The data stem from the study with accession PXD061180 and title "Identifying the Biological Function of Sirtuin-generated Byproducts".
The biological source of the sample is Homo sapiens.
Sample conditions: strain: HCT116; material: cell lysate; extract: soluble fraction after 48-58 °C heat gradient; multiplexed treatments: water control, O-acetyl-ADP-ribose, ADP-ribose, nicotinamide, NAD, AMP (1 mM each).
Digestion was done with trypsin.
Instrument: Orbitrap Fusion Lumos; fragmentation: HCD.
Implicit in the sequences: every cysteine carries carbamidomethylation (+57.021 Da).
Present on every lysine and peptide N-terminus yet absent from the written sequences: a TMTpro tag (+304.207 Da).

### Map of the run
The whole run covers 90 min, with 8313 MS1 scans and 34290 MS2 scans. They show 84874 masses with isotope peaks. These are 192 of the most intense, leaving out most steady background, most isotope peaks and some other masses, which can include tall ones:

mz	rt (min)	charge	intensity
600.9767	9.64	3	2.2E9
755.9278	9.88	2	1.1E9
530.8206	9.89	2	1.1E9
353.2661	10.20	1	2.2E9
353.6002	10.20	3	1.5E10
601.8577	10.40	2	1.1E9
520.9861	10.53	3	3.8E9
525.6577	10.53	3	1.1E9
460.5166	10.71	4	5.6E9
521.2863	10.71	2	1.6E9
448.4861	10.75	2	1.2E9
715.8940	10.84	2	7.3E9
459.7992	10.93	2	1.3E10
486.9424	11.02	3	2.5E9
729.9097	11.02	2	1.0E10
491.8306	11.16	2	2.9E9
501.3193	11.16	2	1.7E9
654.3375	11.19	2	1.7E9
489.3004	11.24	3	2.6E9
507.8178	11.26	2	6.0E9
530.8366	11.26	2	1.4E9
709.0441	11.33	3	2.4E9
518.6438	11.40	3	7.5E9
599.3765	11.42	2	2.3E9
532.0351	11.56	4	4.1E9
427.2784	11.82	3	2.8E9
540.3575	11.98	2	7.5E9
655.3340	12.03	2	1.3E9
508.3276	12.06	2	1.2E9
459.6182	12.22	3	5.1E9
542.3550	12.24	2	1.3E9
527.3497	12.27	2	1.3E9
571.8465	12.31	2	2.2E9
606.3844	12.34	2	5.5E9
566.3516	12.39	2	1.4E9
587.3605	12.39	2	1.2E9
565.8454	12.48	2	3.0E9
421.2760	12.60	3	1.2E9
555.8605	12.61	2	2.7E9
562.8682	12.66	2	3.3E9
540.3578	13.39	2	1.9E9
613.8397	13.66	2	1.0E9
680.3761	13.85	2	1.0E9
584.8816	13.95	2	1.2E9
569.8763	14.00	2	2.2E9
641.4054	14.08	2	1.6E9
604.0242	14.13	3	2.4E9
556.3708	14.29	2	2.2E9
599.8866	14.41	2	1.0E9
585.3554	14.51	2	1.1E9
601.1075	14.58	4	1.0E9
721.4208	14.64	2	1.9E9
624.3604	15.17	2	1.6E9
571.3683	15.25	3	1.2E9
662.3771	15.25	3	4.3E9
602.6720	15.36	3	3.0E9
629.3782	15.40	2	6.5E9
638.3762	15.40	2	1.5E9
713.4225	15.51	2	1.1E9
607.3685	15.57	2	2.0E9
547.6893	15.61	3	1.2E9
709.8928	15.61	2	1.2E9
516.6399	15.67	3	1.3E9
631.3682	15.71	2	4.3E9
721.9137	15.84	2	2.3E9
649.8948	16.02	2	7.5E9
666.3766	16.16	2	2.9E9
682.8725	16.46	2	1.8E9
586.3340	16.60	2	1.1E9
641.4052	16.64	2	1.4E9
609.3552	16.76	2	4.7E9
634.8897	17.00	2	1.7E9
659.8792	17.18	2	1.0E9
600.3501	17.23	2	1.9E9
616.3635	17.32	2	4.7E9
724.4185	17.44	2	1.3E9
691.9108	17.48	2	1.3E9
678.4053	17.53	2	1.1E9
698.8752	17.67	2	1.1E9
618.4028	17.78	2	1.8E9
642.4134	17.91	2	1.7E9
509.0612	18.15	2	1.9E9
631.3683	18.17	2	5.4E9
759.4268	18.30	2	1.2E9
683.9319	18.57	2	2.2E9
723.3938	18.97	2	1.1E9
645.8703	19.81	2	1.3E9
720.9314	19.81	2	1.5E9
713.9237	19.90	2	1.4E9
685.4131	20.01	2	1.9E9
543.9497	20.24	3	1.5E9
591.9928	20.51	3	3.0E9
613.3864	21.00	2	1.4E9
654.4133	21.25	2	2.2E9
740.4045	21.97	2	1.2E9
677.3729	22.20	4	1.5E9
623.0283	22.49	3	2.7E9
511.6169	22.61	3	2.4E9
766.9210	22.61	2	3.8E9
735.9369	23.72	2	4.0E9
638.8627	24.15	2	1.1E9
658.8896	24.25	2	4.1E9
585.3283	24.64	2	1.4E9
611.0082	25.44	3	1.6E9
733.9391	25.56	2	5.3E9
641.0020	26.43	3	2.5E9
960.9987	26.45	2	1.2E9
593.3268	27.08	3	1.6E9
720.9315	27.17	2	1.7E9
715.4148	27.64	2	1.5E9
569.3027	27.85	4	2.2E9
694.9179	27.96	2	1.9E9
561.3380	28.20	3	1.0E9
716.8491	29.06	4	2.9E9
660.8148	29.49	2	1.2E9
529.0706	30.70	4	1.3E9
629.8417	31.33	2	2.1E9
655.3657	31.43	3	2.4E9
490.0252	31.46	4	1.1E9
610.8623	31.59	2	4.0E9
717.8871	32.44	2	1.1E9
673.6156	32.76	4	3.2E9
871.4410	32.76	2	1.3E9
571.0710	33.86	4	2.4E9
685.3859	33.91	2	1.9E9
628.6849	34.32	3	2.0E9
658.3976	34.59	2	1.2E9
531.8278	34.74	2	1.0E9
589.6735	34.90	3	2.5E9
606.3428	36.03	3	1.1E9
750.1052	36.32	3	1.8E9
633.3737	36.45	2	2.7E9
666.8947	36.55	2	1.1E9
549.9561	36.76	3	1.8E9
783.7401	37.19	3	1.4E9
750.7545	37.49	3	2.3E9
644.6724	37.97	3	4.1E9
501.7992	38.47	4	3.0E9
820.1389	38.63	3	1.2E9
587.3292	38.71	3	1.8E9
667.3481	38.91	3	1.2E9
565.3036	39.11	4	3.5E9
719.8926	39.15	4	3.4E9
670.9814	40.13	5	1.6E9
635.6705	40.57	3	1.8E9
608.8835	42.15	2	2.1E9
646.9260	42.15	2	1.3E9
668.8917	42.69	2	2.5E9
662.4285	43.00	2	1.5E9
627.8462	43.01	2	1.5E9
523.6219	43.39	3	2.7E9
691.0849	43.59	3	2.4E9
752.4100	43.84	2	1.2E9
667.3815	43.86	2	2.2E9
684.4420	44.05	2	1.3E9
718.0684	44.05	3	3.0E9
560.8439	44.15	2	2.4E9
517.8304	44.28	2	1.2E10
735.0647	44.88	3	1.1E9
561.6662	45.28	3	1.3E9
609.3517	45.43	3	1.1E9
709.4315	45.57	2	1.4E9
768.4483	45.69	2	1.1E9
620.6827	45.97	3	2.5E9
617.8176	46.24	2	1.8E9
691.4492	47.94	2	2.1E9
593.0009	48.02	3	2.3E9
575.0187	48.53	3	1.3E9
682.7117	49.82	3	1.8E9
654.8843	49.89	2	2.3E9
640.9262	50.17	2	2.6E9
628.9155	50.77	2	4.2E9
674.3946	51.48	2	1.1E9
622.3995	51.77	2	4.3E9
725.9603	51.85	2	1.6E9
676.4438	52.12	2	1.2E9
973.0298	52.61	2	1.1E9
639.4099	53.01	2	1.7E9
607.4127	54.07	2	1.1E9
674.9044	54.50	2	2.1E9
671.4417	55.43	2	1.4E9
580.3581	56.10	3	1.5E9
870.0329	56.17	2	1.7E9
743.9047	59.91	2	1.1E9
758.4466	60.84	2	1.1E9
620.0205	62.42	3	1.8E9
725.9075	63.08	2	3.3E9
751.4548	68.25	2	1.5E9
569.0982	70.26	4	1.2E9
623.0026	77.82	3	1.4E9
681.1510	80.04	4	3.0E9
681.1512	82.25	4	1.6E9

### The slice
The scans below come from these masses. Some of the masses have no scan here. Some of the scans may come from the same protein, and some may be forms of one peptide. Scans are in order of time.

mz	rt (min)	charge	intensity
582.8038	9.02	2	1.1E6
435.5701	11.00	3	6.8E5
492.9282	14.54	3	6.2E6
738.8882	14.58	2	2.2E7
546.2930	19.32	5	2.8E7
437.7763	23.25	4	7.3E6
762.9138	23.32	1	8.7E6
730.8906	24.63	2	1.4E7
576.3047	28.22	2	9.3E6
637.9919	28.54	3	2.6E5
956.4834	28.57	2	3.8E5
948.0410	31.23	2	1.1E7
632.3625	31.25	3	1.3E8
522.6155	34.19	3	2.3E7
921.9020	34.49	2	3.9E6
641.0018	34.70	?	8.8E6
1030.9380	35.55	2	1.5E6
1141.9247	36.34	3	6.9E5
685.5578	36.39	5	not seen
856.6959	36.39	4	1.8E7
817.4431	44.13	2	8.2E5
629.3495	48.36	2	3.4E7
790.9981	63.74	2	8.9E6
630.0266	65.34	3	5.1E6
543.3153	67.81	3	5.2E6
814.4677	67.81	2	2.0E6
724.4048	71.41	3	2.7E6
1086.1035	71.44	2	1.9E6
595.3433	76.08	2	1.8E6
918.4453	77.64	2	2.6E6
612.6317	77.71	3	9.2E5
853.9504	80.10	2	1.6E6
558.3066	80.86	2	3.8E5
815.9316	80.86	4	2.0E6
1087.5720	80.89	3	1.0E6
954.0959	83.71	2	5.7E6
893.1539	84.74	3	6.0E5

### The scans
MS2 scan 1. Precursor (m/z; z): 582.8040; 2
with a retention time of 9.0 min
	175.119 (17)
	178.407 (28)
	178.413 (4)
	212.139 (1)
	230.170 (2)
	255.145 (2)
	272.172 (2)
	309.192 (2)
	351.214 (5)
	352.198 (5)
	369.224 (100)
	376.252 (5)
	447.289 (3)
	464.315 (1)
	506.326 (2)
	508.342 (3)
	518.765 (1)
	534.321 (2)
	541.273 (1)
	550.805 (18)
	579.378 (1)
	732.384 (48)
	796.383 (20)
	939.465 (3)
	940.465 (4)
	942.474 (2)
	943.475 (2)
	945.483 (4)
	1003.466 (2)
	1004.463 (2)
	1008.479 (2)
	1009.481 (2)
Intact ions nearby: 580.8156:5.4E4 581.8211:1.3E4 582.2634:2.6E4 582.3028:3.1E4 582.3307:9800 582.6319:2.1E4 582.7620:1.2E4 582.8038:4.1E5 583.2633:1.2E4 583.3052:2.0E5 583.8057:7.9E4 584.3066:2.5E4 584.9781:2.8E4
Interpreted peaks: 175.119 y1; 272.172 y2; 369.224 y3; 376.252 b1; 447.289 b2; 534.321 b3; 796.383 b5; 255.145 y2-NH3; 351.214 y3-H2O; 352.198 y3-NH3; 732.384 b5-CH4SO; 506.326 a3; 550.805 precursor-CH4SO++
What it could be: {"AASM(ox)DPPR": "99%"}

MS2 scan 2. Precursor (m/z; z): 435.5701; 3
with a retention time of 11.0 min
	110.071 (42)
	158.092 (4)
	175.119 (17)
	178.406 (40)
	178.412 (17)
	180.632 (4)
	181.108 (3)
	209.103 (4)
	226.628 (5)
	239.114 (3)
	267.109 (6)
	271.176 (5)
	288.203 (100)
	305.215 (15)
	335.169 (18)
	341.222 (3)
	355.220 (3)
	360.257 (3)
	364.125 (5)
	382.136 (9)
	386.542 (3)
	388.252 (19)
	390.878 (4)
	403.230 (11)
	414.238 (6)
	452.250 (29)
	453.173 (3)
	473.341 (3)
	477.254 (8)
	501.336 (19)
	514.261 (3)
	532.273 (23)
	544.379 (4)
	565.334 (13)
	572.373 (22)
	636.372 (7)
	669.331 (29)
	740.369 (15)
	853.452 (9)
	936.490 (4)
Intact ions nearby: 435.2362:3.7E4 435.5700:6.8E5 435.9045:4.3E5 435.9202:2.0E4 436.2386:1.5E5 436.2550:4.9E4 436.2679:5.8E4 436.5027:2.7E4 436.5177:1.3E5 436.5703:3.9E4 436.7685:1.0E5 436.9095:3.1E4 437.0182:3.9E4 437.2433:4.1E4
Interpreted peaks: 175.119 y1; 288.203 y2; 403.230 y3; 532.273 y4; 669.331 y5; 335.169 y5++; 740.369 y6; 853.452 y7; 452.250 b1; 565.334 b2; 636.372 b3; 158.092 y1-NH3; 271.176 y2-NH3; 514.261 y4-H2O; 501.336 b2-CH4SO; 572.373 b3-CH4SO; 414.238 precursor-CH4SO+++; 181.108 int(AH-CO); 209.103 int(AH); 239.114 int(HE-CO); 267.109 int(HE); 364.125 int(HED-H2O); 382.136 int(HED); 453.173 int(AHED); 110.071 imm H; 305.215 tag ion
What it could be: {"M(ox)LAHEDLR": "99%"}

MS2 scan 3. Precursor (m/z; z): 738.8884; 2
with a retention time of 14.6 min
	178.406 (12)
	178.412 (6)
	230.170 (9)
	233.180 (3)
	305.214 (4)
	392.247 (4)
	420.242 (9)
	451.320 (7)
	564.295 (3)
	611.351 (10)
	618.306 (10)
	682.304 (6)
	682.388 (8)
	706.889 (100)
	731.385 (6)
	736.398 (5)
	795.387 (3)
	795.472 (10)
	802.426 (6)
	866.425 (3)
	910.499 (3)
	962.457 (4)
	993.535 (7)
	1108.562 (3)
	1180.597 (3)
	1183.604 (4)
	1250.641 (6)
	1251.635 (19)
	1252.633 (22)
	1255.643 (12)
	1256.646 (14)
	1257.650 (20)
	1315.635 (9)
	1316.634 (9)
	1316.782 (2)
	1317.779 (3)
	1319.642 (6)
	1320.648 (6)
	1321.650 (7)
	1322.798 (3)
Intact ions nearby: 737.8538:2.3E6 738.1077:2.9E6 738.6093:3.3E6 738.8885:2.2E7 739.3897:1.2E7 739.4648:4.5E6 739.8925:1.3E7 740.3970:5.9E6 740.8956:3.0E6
Interpreted peaks: 451.320 y1; 611.351 y2; 682.388 y3; 795.472 y4; 910.499 y5; 420.242 b1; 682.304 b3; 795.387 b4; 866.425 b5; 993.535 y6-CH4SO; 618.306 b3-CH4SO; 731.385 b4-CH4SO; 802.426 b5-CH4SO; 962.457 b6-CH4SO; 392.247 a1; 706.889 precursor-CH4SO++; 305.214 tag ion
What it could be: {"DM(ox)DLACK": "99%"}

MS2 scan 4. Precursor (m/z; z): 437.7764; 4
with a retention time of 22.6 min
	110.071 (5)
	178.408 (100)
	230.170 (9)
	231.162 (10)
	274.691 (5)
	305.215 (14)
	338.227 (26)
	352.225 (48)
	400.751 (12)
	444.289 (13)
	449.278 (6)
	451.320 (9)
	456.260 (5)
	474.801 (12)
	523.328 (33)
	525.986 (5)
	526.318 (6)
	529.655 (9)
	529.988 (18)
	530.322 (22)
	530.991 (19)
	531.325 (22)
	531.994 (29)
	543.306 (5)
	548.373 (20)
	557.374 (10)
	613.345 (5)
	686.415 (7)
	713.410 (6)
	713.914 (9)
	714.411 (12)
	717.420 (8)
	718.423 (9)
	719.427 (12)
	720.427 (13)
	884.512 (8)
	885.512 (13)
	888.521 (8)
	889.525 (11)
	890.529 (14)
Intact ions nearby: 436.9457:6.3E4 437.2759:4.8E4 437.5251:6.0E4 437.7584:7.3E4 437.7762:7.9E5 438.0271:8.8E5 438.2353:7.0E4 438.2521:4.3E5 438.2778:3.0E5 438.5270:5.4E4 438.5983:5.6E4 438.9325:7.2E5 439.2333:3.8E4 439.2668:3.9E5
Interpreted peaks: 451.320 y1; 548.373 y2; 274.691 y2++; 474.801 y5++; 523.328 y6++; 231.162 b1++; 352.225 b3++; 400.751 b4++; 449.278 b5++; 557.374 b2-NH3; 686.415 b3-NH3; 305.215 tag ion
What it could be: {"RLEPPFRPK": "99%"}

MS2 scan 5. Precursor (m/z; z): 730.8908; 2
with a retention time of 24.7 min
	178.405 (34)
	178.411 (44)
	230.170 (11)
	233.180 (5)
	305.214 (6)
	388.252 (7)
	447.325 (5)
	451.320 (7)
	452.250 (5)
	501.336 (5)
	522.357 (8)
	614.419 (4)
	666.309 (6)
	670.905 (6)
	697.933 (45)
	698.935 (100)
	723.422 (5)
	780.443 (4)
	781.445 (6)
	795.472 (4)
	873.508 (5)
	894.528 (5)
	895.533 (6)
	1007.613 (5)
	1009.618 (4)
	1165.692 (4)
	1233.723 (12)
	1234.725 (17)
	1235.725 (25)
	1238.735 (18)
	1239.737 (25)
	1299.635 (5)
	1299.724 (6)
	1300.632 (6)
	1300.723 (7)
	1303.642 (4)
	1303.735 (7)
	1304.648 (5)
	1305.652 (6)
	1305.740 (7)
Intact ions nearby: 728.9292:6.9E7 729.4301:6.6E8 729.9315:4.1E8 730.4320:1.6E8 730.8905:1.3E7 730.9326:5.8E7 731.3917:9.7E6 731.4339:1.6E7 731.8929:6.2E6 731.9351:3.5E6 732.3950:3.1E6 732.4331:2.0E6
Compared with scan 3, this peptide measures about 16.00 Da lighter. Shared peaks include scan 3's y1 and y4. Moved by the same mass: that scan's b3 to 666.309.
Interpreted peaks: 451.320 y1; 795.472 y4; 666.309 b3; 305.214 tag ion
What it could be: {"DMDLACK": "90%"}

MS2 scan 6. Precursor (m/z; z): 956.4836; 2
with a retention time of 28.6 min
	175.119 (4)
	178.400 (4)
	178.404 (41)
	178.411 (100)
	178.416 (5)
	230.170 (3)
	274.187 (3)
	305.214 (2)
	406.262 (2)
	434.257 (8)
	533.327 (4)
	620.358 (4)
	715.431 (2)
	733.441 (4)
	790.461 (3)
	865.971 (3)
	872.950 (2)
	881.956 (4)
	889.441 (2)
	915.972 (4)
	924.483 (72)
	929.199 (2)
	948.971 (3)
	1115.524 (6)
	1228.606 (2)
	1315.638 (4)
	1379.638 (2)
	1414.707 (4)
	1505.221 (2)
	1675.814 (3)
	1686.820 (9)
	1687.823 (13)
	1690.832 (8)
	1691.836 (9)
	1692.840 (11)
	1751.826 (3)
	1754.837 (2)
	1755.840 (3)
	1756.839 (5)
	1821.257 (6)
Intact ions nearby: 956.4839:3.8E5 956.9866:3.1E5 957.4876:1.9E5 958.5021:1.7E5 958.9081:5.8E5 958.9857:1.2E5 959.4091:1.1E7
Interpreted peaks: 175.119 y1; 274.187 y2; 1379.638 y12; 434.257 b1; 533.327 b2; 620.358 b3; 733.441 b4; 790.461 b5; 1115.524 y10-CH4SO; 1228.606 y11-CH4SO; 1315.638 y12-CH4SO; 1414.707 y13-CH4SO; 715.431 b4-H2O; 406.262 a1; 924.483 precursor-CH4SO++; 305.214 tag ion
What it could be: {"EVSLGCM(ox)LNGQEVR": "90%"}

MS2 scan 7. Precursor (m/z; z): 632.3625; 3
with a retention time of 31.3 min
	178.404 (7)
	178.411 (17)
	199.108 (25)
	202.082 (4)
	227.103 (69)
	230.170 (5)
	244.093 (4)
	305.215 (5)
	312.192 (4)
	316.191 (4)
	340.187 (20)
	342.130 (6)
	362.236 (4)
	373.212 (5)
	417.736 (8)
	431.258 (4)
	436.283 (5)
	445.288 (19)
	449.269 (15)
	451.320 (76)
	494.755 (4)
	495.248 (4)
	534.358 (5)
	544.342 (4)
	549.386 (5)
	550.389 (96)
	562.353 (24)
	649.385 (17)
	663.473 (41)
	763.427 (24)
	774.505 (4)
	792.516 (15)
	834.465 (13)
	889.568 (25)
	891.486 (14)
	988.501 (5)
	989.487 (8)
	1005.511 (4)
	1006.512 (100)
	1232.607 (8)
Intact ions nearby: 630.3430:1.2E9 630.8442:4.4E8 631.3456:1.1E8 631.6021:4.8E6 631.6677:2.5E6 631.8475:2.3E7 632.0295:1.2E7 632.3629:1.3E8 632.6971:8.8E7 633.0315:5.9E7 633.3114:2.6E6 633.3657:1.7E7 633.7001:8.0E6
Interpreted peaks: 451.320 y1; 550.389 y2; 663.473 y3; 792.516 y4; 889.568 y5; 445.288 y5++; 362.236 b1; 449.269 b2; 562.353 b3; 649.385 b4; 763.427 b5; 834.465 b6; 891.486 b7; 1006.512 b8; 1232.607 b10; 774.505 y4-H2O; 436.283 y5-H2O++; 431.258 b2-H2O; 544.342 b3-H2O; 988.501 b8-H2O; 989.487 b8-NH3; 534.358 a3; 199.108 int(PE-CO); 202.082 int(SN); 227.103 int(PE); 244.093 int(AGD); 340.187 int(PEI); 342.130 int(DPE); 305.215 tag ion
What it could be: {"GSLSNAGDPEIVK": "99%"}

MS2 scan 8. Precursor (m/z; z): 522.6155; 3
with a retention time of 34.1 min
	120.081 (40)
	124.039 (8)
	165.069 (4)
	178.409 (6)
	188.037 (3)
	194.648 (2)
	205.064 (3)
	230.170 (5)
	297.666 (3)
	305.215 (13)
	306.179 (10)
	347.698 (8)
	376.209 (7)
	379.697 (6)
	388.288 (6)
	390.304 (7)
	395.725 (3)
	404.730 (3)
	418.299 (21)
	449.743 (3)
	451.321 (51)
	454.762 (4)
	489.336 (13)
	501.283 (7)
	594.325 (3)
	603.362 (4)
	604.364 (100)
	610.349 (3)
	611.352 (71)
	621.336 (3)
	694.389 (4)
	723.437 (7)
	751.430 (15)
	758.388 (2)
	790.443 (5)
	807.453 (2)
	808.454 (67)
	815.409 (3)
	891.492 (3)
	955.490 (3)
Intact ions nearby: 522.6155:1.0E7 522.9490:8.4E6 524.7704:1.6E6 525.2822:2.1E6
Interpreted peaks: 451.321 y1; 611.352 y2; 306.179 y2++; 758.388 y3; 379.697 y3++; 815.409 y4; 418.299 b1; 489.336 b2; 604.364 b3; 751.430 b4; 808.454 b5; 955.490 b6; 594.325 y2-NH3; 297.666 y2-NH3++; 694.389 y3-CH4SO; 347.698 y3-CH4SO++; 790.443 b5-H2O; 891.492 b6-CH4SO; 390.304 a1; 723.437 a4; 501.283 precursor-CH4SO+++; 205.064 int(GM(ox)); 120.081 imm F; 305.215 tag ion
What it could be: {"IADFGM(ox)CK": "90%", "LADFGM(ox)CK": "10%"}
These differ only by I and L, which have the same mass.

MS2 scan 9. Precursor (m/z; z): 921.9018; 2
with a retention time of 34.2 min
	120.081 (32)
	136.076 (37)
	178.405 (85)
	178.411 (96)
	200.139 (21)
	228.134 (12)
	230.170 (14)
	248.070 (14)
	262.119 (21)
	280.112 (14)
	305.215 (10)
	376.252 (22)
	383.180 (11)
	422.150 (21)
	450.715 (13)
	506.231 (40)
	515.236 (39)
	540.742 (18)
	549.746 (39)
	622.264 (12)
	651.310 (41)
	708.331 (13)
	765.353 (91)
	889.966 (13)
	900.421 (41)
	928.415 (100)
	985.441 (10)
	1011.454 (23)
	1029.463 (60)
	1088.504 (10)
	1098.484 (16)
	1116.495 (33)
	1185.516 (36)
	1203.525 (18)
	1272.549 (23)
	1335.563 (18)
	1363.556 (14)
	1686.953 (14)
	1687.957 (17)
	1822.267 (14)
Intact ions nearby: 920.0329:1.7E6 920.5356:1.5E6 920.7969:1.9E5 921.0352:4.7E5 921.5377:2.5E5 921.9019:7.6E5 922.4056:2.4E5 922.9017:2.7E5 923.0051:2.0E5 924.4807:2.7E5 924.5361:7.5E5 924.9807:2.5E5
Interpreted peaks: 376.252 b1; 651.310 b3; 708.331 b4; 765.353 b5; 928.415 b6; 1029.463 b7; 1116.495 b8; 1203.525 b9; 1363.556 b10; 622.264 y5-H2O; 1011.454 b7-H2O; 1098.484 b8-H2O; 1185.516 b9-H2O; 900.421 a6; 1088.504 a8; 1335.563 a10; 200.139 int(NL-CO); 228.134 int(NL); 248.070 int(SC); 262.119 int(FN); 422.150 int(CFN); 120.081 imm F; 136.076 imm Y; 305.215 tag ion
What it could be: {"ACDGGYTSSCFNLS": "99%"}

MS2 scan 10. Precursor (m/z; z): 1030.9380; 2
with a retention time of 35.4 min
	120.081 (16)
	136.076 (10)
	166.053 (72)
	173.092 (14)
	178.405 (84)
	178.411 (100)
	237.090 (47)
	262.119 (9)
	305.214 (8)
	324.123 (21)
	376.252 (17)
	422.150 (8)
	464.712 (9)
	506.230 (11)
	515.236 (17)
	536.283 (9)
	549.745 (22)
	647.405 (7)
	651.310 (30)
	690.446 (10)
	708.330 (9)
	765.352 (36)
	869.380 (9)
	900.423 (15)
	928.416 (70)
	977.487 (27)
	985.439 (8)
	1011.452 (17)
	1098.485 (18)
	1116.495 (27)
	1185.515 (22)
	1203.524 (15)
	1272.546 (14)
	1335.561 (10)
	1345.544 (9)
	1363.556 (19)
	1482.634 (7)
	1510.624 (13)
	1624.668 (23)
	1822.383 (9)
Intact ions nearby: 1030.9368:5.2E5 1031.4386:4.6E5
Compared with scan 9, the neutral mass is about 218.07 Da heavier. The peaks in common include scan 9's b1, b3, b4, b5, b6, b8, b9 and b10.
Interpreted peaks: 166.053 y1; 237.090 y2; 324.123 y3; 376.252 b1; 536.283 b2; 651.310 b3; 708.330 b4; 765.352 b5; 928.416 b6; 1116.495 b8; 1203.524 b9; 1363.556 b10; 1510.624 b11; 1624.668 b12; 173.092 y2-CH4SO; 1011.452 b7-H2O; 1098.485 b8-H2O; 1185.515 b9-H2O; 1345.544 b10-H2O; 900.423 a6; 1335.561 a10; 1482.634 a11; 262.119 int(FN); 422.150 int(CFN); 120.081 imm F; 136.076 imm Y; 305.214 tag ion
What it could be: {"ACDGGYTSSCFNLSAM(ox)": "99%"}

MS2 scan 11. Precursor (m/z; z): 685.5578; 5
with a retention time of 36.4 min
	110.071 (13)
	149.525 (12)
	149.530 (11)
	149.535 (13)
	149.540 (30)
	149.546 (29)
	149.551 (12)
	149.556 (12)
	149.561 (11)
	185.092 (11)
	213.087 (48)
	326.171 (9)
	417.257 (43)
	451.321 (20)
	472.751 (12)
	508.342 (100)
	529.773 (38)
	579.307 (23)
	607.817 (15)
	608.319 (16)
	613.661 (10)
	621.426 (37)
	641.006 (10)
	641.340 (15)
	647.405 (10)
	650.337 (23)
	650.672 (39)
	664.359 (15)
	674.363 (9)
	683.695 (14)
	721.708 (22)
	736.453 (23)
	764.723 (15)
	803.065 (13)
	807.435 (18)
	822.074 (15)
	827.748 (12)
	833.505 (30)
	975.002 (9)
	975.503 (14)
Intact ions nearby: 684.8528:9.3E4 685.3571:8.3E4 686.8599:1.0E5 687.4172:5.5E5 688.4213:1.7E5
Interpreted peaks: 451.321 y1; 508.342 y2; 621.426 y3; 736.453 y4; 833.505 y5; 417.257 y5++; 647.405 b4; 807.435 b5; 472.751 b6++; 529.773 b7++; 579.307 b8++; 607.817 b9++; 664.359 b10++; 975.002 b16++; 650.337 b16+++; 185.092 int(PD-CO); 213.087 int(PD); 326.171 int(PDL); 110.071 imm H; 608.319 b9++ isotope; 650.672 b16+++ isotope; 975.503 b16++ isotope
What it could be: {"SIAACHNVGLLAHDGQVNEDGQPDLGK": "99%"}

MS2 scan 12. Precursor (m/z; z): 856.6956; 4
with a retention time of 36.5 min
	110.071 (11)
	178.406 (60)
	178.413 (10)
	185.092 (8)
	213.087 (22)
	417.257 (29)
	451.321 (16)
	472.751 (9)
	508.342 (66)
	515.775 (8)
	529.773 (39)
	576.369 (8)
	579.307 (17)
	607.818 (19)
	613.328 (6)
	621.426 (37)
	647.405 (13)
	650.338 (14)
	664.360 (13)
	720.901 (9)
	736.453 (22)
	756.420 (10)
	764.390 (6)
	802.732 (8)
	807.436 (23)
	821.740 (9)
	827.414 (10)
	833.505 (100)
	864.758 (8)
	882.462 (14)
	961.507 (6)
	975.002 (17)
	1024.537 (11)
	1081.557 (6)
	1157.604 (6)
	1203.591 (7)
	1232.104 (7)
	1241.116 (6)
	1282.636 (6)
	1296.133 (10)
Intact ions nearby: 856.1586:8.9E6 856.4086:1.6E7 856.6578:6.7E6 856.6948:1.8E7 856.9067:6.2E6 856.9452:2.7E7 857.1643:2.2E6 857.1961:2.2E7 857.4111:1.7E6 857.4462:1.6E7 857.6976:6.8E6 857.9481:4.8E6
The same neutral mass as scan 11, in a different charge state and at about the same time. Shared peaks include scan 11's b16++, b16+++, y1, y2, y3, y4, y5 and y5++.
Interpreted peaks: 451.321 y1; 508.342 y2; 621.426 y3; 736.453 y4; 833.505 y5; 417.257 y5++; 576.369 b3; 647.405 b4; 807.436 b5; 472.751 b6++; 529.773 b7++; 1157.604 b8; 579.307 b8++; 607.818 b9++; 664.360 b10++; 720.901 b11++; 756.420 b12++; 882.462 b14++; 975.002 b16++; 650.338 b16+++; 1024.537 b17++; 1081.557 b18++; 764.390 b19+++; 1203.591 b20++; 802.732 b20+++; 1232.104 b21++; 821.740 b21+++; 1296.133 b22++; 185.092 int(PD-CO); 213.087 int(PD); 110.071 imm H
What it could be: {"SIAACHNVGLLAHDGQVNEDGQPDLGK": "99%"}

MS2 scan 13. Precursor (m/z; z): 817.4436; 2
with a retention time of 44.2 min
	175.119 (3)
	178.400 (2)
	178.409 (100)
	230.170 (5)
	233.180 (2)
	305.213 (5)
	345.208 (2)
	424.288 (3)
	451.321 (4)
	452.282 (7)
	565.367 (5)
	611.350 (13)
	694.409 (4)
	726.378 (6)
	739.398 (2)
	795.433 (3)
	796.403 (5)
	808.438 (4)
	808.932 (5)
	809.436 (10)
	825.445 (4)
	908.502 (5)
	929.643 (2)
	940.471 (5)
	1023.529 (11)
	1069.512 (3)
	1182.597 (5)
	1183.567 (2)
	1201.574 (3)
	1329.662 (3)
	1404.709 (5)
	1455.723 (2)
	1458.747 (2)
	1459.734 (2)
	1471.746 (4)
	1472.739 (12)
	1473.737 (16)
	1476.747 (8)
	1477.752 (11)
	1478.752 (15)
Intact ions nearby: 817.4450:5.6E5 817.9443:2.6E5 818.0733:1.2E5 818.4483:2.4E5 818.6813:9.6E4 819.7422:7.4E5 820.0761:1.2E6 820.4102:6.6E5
Interpreted peaks: 451.321 y1; 611.350 y2; 726.378 y3; 825.445 y4; 940.471 y5; 1069.512 y6; 1182.597 y7; 452.282 b1; 565.367 b2; 694.409 b3; 809.436 b4; 908.502 b5; 1023.529 b6; 1183.567 b7; 424.288 a1; 808.438 precursor-H2O++; 808.932 precursor-NH3++; 305.213 tag ion
What it could be: {"FLEDVDCK": "99%"}

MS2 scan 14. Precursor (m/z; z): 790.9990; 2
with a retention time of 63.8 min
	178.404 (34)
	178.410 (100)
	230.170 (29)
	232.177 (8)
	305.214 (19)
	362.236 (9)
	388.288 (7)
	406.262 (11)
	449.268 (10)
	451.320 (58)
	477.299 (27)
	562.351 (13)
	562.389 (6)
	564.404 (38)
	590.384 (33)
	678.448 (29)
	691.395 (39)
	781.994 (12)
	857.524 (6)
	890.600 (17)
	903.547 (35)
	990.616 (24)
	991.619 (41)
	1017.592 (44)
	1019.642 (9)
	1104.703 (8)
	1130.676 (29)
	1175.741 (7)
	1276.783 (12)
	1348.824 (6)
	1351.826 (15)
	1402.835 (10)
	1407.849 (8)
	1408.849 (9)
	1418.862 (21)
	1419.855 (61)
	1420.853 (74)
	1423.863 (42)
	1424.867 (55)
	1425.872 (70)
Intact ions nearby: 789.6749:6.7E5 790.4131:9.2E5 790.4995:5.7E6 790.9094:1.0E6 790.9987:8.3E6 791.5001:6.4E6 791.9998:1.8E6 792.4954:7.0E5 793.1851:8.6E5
Interpreted peaks: 451.320 y1; 564.404 y2; 678.448 y3; 890.600 y5; 1019.642 y6; 362.236 b1; 449.268 b2; 562.351 b3; 691.395 b4; 903.547 b6; 1017.592 b7; 1130.676 b8; 781.994 precursor-H2O++; 305.214 tag ion
What it could be: {"GSLEVLNLK": "99%"}

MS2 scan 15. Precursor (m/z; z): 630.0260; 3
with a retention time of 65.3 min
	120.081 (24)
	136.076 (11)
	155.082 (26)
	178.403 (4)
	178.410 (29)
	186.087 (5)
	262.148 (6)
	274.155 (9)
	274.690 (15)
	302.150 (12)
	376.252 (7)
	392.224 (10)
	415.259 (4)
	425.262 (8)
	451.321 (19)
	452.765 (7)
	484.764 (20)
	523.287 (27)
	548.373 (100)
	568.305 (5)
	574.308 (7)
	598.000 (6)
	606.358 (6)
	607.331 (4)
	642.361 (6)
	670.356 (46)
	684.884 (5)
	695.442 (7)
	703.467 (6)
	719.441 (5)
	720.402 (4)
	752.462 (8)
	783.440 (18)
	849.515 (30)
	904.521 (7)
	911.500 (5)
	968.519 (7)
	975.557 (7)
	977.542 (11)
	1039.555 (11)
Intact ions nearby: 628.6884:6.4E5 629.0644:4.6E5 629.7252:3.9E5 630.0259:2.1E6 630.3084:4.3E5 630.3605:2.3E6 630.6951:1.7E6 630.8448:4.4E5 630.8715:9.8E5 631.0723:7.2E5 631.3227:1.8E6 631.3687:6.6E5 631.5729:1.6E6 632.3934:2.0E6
Interpreted peaks: 451.321 y1; 548.373 y2; 274.690 y2++; 695.442 y3; 752.462 y4; 849.515 y5; 425.262 y5++; 376.252 b1; 523.287 b2; 670.356 b3; 783.440 b4; 911.500 b5; 968.519 b6; 1039.555 b7; 606.358 b3-CH4SO; 719.441 b4-CH4SO; 904.521 b6-CH4SO; 975.557 b7-CH4SO; 642.361 a3; 155.082 int(PG); 186.087 int(QG); 302.150 int(PGF); 120.081 imm F
What it could be: {"AM(ox)FLQGAPGFPK": "99%"}

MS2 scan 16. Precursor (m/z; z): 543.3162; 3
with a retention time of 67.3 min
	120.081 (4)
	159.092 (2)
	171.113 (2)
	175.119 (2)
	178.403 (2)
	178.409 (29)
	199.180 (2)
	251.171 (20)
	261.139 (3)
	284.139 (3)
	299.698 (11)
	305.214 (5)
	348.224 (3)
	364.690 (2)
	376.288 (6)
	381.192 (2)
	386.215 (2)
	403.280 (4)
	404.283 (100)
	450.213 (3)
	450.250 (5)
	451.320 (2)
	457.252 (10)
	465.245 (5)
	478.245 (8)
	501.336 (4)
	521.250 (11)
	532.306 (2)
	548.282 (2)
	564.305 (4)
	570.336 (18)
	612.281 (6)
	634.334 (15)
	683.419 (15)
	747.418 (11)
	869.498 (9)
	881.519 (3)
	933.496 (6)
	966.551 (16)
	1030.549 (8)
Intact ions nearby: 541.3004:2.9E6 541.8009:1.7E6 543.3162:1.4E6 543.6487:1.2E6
Interpreted peaks: 175.119 y1; 450.213 y3; 521.250 y4; 634.334 y5; 747.418 y6; 933.496 y7; 1030.549 y8; 564.305 y9++; 404.283 b1; 501.336 b2; 881.519 b5; 386.215 y3-CH4SO; 457.252 y4-CH4SO; 570.336 y5-CH4SO; 683.419 y6-CH4SO; 869.498 y7-CH4SO; 966.551 y8-CH4SO; 532.306 y9-CH4SO++; 376.288 a1; 284.139 int(PW); 381.192 int(PPW); 478.245 int(PPPW); 159.092 imm W; 305.214 tag ion
What it could be: {"VPPPWLIAM(ox)QR": "99%"}

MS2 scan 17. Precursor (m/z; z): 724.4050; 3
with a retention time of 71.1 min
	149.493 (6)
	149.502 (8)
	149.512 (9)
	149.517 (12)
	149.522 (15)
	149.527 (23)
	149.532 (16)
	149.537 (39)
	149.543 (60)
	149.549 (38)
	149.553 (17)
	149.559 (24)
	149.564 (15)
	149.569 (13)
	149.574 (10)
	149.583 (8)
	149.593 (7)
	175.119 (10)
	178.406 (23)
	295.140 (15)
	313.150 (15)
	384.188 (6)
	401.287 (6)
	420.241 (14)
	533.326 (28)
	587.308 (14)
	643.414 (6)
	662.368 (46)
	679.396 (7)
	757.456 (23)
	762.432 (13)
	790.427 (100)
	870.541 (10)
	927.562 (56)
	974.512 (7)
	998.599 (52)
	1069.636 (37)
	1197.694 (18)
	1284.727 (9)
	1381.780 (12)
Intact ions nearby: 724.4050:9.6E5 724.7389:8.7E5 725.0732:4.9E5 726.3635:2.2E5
Interpreted peaks: 175.119 y1; 401.287 y3; 643.414 y5; 757.456 y6; 870.541 y7; 927.562 y8; 998.599 y9; 1069.636 y10; 1197.694 y11; 1284.727 y12; 1381.780 y13; 420.241 b1; 533.326 b2; 662.368 b3; 790.427 b4; 974.512 b6; 762.432 a4; 295.140 int(QPS-H2O); 313.150 int(QPS); 384.188 int(PSQA)
What it could be: {"DLEQPSQAAGINLEIIR": "99%"}

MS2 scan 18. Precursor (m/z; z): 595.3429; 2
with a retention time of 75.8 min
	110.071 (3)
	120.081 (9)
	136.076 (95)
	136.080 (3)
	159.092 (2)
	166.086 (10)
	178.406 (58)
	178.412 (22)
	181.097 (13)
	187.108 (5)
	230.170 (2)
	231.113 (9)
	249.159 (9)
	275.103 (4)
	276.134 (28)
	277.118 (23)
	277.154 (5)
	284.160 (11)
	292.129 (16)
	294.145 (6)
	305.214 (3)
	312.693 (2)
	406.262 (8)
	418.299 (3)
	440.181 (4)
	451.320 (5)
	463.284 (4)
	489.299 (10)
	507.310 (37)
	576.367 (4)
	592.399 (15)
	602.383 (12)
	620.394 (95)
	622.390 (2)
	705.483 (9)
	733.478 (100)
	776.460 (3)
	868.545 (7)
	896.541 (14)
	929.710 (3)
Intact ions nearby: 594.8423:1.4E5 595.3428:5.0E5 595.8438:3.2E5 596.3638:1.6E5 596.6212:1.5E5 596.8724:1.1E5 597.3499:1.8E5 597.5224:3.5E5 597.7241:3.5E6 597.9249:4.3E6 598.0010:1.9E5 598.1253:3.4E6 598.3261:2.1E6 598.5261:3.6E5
Interpreted peaks: 166.086 y1; 294.145 y2; 406.262 b1; 507.310 b2; 620.394 b3; 733.478 b4; 896.541 b5; 276.134 y2-H2O; 277.118 y2-NH3; 440.181 y3-NH3; 489.299 b2-H2O; 602.383 b3-H2O; 592.399 a3; 705.483 a4; 868.545 a5; 249.159 int(LY-CO); 277.154 int(LY); 292.129 int(YQ); 120.081 imm F; 136.076 imm Y; 305.214 tag ion
What it could be: {"TTILYQF": "99%"}

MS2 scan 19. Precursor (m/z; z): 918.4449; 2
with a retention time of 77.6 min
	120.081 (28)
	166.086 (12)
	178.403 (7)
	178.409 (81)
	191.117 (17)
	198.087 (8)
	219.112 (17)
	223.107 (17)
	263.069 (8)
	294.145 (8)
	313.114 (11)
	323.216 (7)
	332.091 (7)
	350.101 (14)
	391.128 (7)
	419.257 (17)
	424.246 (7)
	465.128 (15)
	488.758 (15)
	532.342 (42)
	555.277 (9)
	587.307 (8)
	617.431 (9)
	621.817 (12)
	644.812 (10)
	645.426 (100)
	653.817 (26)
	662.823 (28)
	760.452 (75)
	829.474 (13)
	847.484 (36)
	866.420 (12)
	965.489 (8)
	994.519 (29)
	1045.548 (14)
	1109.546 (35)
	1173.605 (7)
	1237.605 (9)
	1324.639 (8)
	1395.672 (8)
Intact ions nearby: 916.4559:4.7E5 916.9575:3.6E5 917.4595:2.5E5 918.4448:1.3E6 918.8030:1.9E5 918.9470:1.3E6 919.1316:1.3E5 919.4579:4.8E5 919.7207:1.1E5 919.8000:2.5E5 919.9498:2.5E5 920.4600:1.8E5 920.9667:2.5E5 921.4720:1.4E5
Interpreted peaks: 166.086 y1; 223.107 y2; 294.145 y3; 419.257 b1; 532.342 b2; 645.426 b3; 760.452 b4; 847.484 b5; 994.519 b6; 1109.546 b7; 1237.605 b8; 1324.639 b9; 1395.672 b10; 829.474 b5-H2O; 1045.548 b7-CH4SO; 1173.605 b8-CH4SO; 617.431 a3; 191.117 int(AF-CO); 219.112 int(AF); 263.069 int(M(ox)D); 332.091 int(DSM(ox)-H2O); 350.101 int(DSM(ox)); 391.128 int(M(ox)DQ); 465.128 int(DSM(ox)D); 120.081 imm F
What it could be: {"NLIDSM(ox)DQSAFAGF": "99%"}

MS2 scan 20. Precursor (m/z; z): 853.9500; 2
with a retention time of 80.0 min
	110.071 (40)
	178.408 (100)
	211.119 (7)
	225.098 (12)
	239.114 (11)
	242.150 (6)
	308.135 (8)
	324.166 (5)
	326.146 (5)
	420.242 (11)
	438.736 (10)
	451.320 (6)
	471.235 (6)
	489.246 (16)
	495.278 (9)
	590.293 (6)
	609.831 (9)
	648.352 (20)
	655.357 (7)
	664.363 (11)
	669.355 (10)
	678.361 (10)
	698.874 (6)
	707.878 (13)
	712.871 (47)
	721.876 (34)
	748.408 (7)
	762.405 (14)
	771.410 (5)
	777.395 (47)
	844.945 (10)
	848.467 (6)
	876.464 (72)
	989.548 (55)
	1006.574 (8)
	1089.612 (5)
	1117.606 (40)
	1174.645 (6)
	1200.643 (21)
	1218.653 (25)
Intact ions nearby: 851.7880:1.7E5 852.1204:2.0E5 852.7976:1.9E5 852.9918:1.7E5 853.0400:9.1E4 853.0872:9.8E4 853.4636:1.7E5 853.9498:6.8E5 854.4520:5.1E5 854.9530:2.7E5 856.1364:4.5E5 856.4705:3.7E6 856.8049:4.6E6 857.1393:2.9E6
Interpreted peaks: 489.246 y4; 590.293 y5; 420.242 b1; 648.352 b3; 777.395 b4; 876.464 b5; 989.548 b6; 1117.606 b7; 1218.653 b8; 678.361 b9++; 721.876 b10++; 771.410 b11++; 471.235 y4-H2O; 1200.643 b8-H2O; 669.355 b9-H2O++; 712.871 b10-H2O++; 762.405 b11-H2O++; 848.467 a5; 1089.612 a7; 844.945 precursor-H2O++; 211.119 int(TH-CO); 225.098 int(HS); 239.114 int(TH); 242.150 int(LQ); 308.135 int(THS-H2O); 324.166 int(HSV); 326.146 int(THS); 110.071 imm H
What it could be: {"DLDEVLQTHSVF": "99%"}

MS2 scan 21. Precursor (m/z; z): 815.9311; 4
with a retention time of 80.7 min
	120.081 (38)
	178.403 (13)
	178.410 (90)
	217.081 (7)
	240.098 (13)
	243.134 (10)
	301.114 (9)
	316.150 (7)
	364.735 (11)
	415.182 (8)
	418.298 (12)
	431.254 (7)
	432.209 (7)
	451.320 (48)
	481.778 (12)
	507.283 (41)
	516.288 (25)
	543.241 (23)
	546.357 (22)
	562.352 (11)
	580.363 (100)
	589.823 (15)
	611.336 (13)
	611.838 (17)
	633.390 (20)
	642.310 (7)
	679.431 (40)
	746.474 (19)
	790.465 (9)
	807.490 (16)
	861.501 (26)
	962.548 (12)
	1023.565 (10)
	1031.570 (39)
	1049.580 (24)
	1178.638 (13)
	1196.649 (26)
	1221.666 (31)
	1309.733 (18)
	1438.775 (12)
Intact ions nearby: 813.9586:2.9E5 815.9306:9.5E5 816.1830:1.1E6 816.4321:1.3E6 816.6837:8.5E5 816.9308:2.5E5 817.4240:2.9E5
Interpreted peaks: 451.320 y1; 580.363 y2; 679.431 y3; 807.490 y4; 1023.565 y6; 1221.666 y8; 611.336 y8++; 418.298 b1; 546.357 b2; 633.390 b3; 746.474 b4; 861.501 b5; 962.548 b6; 1049.580 b7; 1196.649 b8; 1309.733 b9; 1438.775 b10; 562.352 y2-H2O; 790.465 y4-NH3; 1031.570 b7-H2O; 1178.638 b8-H2O; 217.081 int(DT); 243.134 int(LE); 301.114 int(QGD); 316.150 int(SLD); 415.182 int(PTSE); 543.241 int(PTSEQ); 642.310 int(PTSEQV); 120.081 imm F; 611.838 y8++ isotope
What it could be: {"LQSLDTSFLEQGDVTTPTSEQVEK": "99%"}

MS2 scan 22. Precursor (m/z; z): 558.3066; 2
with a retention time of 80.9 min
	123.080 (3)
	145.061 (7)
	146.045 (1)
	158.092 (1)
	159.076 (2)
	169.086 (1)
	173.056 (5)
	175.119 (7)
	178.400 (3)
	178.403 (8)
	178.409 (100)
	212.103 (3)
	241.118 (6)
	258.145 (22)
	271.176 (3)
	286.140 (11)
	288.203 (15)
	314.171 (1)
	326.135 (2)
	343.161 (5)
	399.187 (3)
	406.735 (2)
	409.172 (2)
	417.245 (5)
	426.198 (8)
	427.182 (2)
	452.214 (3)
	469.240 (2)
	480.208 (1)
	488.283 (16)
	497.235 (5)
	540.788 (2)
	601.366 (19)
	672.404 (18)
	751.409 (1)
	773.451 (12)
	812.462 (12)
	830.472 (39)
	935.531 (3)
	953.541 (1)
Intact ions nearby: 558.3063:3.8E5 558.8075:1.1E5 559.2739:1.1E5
Interpreted peaks: nothing assigned
What it could be: none found

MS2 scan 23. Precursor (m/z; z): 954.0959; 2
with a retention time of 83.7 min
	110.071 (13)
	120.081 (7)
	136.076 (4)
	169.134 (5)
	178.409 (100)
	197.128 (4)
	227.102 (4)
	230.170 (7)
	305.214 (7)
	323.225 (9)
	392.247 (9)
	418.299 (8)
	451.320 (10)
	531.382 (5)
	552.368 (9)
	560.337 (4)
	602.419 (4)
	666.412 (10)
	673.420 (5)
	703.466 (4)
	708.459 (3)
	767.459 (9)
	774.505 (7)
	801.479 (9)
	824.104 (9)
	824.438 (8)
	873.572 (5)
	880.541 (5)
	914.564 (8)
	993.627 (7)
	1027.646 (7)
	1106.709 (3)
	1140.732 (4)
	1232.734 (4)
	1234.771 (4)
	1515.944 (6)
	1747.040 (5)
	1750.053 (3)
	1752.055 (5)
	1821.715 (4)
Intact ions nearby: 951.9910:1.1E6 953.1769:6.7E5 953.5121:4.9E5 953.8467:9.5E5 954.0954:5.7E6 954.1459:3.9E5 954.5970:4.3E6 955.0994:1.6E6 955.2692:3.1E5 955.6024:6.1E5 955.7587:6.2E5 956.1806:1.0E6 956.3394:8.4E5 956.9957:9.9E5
Interpreted peaks: 451.320 y1; 552.368 y2; 666.412 y3; 767.459 y4; 880.541 y5; 993.627 y6; 1106.709 y7; 1234.771 y8; 1515.944 y11; 392.247 b1; 560.337 b3; 673.420 b4; 801.479 b5; 914.564 b6; 1027.646 b7; 1140.732 b8; 305.214 tag ion
What it could be: {"SPALQILLTNTK": "99%"}

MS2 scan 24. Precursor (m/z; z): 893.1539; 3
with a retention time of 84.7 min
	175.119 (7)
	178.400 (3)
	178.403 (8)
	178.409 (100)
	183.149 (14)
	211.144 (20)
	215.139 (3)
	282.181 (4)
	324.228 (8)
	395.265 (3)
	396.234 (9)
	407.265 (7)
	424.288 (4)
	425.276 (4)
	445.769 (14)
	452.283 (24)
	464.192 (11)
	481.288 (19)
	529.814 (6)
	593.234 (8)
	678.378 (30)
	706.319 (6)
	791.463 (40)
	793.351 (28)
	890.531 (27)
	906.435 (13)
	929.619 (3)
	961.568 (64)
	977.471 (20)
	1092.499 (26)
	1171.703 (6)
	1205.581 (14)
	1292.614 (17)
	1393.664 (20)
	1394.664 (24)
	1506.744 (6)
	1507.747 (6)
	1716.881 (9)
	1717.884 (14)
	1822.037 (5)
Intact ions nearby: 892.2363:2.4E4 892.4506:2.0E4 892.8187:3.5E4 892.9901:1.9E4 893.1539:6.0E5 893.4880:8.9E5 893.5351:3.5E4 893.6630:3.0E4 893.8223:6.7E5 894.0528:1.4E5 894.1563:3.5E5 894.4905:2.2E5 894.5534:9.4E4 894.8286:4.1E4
Interpreted peaks: 175.119 y1; 464.192 y3; 593.234 y4; 706.319 y5; 793.351 y6; 906.435 y7; 977.471 y8; 1092.499 y9; 1205.581 y10; 1292.614 y11; 1393.664 y12; 1506.744 y13; 1716.881 y15; 452.283 b1; 678.378 b3; 791.463 b4; 890.531 b5; 961.568 b6; 1171.703 b8; 424.288 a1; 183.149 int(PL-CO); 211.144 int(PL); 215.139 int(LT); 282.181 int(APL); 324.228 int(PLL); 395.265 int(APLL); 425.276 int(PLLT); 1394.664 y12 isotope; 1507.747 y13 isotope; 1717.884 y15 isotope
What it could be: {"FPEIVAPLLTSIDAISLECER": "99%"}

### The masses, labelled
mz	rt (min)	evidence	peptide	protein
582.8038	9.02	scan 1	AASM(ox)DPPR	INF2
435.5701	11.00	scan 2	M(ox)LAHEDLR	ARL5A (or a close relative)
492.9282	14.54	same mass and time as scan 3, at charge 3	DM(ox)DLACK	COA7
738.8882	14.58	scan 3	DM(ox)DLACK	COA7
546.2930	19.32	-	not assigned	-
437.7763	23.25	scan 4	RLEPPFRPK	PRKCD
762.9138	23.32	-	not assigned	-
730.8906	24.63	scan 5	DMDLACK	COA7
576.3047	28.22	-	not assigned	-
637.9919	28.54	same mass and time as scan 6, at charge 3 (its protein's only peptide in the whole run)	EVSLGCM(ox)LNGQEVR	SNTB2 (rests on one peptide)
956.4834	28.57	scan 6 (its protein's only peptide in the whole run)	EVSLGCM(ox)LNGQEVR	SNTB2 (rests on one peptide)
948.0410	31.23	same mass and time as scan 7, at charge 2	GSLSNAGDPEIVK	NRDC
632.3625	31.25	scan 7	GSLSNAGDPEIVK	NRDC
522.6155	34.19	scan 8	IADFGM(ox)CK	PRKCD (or a close relative)
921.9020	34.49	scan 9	ACDGGYTSSCFNLS	COA7
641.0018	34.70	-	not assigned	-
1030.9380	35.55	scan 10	ACDGGYTSSCFNLSAM(ox)	COA7
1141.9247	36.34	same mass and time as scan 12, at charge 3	SIAACHNVGLLAHDGQVNEDGQPDLGK	COA7
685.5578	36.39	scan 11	SIAACHNVGLLAHDGQVNEDGQPDLGK	COA7
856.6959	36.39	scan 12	SIAACHNVGLLAHDGQVNEDGQPDLGK	COA7
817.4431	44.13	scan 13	FLEDVDCK	PRKCD
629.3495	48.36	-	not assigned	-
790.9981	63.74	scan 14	GSLEVLNLK	SBDS
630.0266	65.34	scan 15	AM(ox)FLQGAPGFPK	COA7
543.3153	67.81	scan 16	VPPPWLIAM(ox)QR	SF3B2
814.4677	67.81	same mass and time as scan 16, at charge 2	VPPPWLIAM(ox)QR	SF3B2
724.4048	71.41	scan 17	DLEQPSQAAGINLEIIR	INF2
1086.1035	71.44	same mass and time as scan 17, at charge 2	DLEQPSQAAGINLEIIR	INF2
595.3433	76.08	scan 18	TTILYQF	ARL5A (or a close relative)
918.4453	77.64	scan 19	NLIDSM(ox)DQSAFAGF	PRKCD
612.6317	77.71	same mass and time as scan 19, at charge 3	NLIDSM(ox)DQSAFAGF	PRKCD
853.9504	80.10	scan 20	DLDEVLQTHSVF	SBDS
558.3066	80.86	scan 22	not assigned	-
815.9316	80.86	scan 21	LQSLDTSFLEQGDVTTPTSEQVEK	MVK
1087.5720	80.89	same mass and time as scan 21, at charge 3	LQSLDTSFLEQGDVTTPTSEQVEK	MVK
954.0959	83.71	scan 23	SPALQILLTNTK	MVK
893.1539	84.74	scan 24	FPEIVAPLLTSIDAISLECER	MVK

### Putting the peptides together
- Scans 1 and 17: 2 peptides of Inverted formin-2 (INF2, Q27J81). These scans cover residues 821-837 and 1002-1009 of its 1249 residues.
- Scans 2 and 18: 2 peptides of ADP-ribosylation factor-like protein 5A (ARL5A, Q9Y689). These scans cover residues 30-36 and 109-116 of its 179 residues. Each could also come from a close relative.
- Scans 3, 5, 9, 10, 11, 12 and 15: 5 peptides of Cytochrome c oxidase assembly factor 7 (COA7, Q96BR5). These scans cover residues 107-133 and 141-173 of its 231 residues.
- Scans 4, 8, 13 and 19: 4 peptides of Protein kinase C delta type (PRKCD, Q05655). These scans cover residues 121-128, 489-496, 615-623 and 650-663 of its 676 residues. 1 of the peptides could also come from a close relative.
- Scans 14 and 20: 2 peptides of Ribosome maturation protein SBDS (SBDS, Q9Y3A5). These scans cover residues 46-57 and 232-240 of its 250 residues.
- Scans 21, 23 and 24: 3 peptides of Mevalonate kinase (MVK, Q03426). These scans cover residues 67-90, 227-238 and 257-277 of its 396 residues.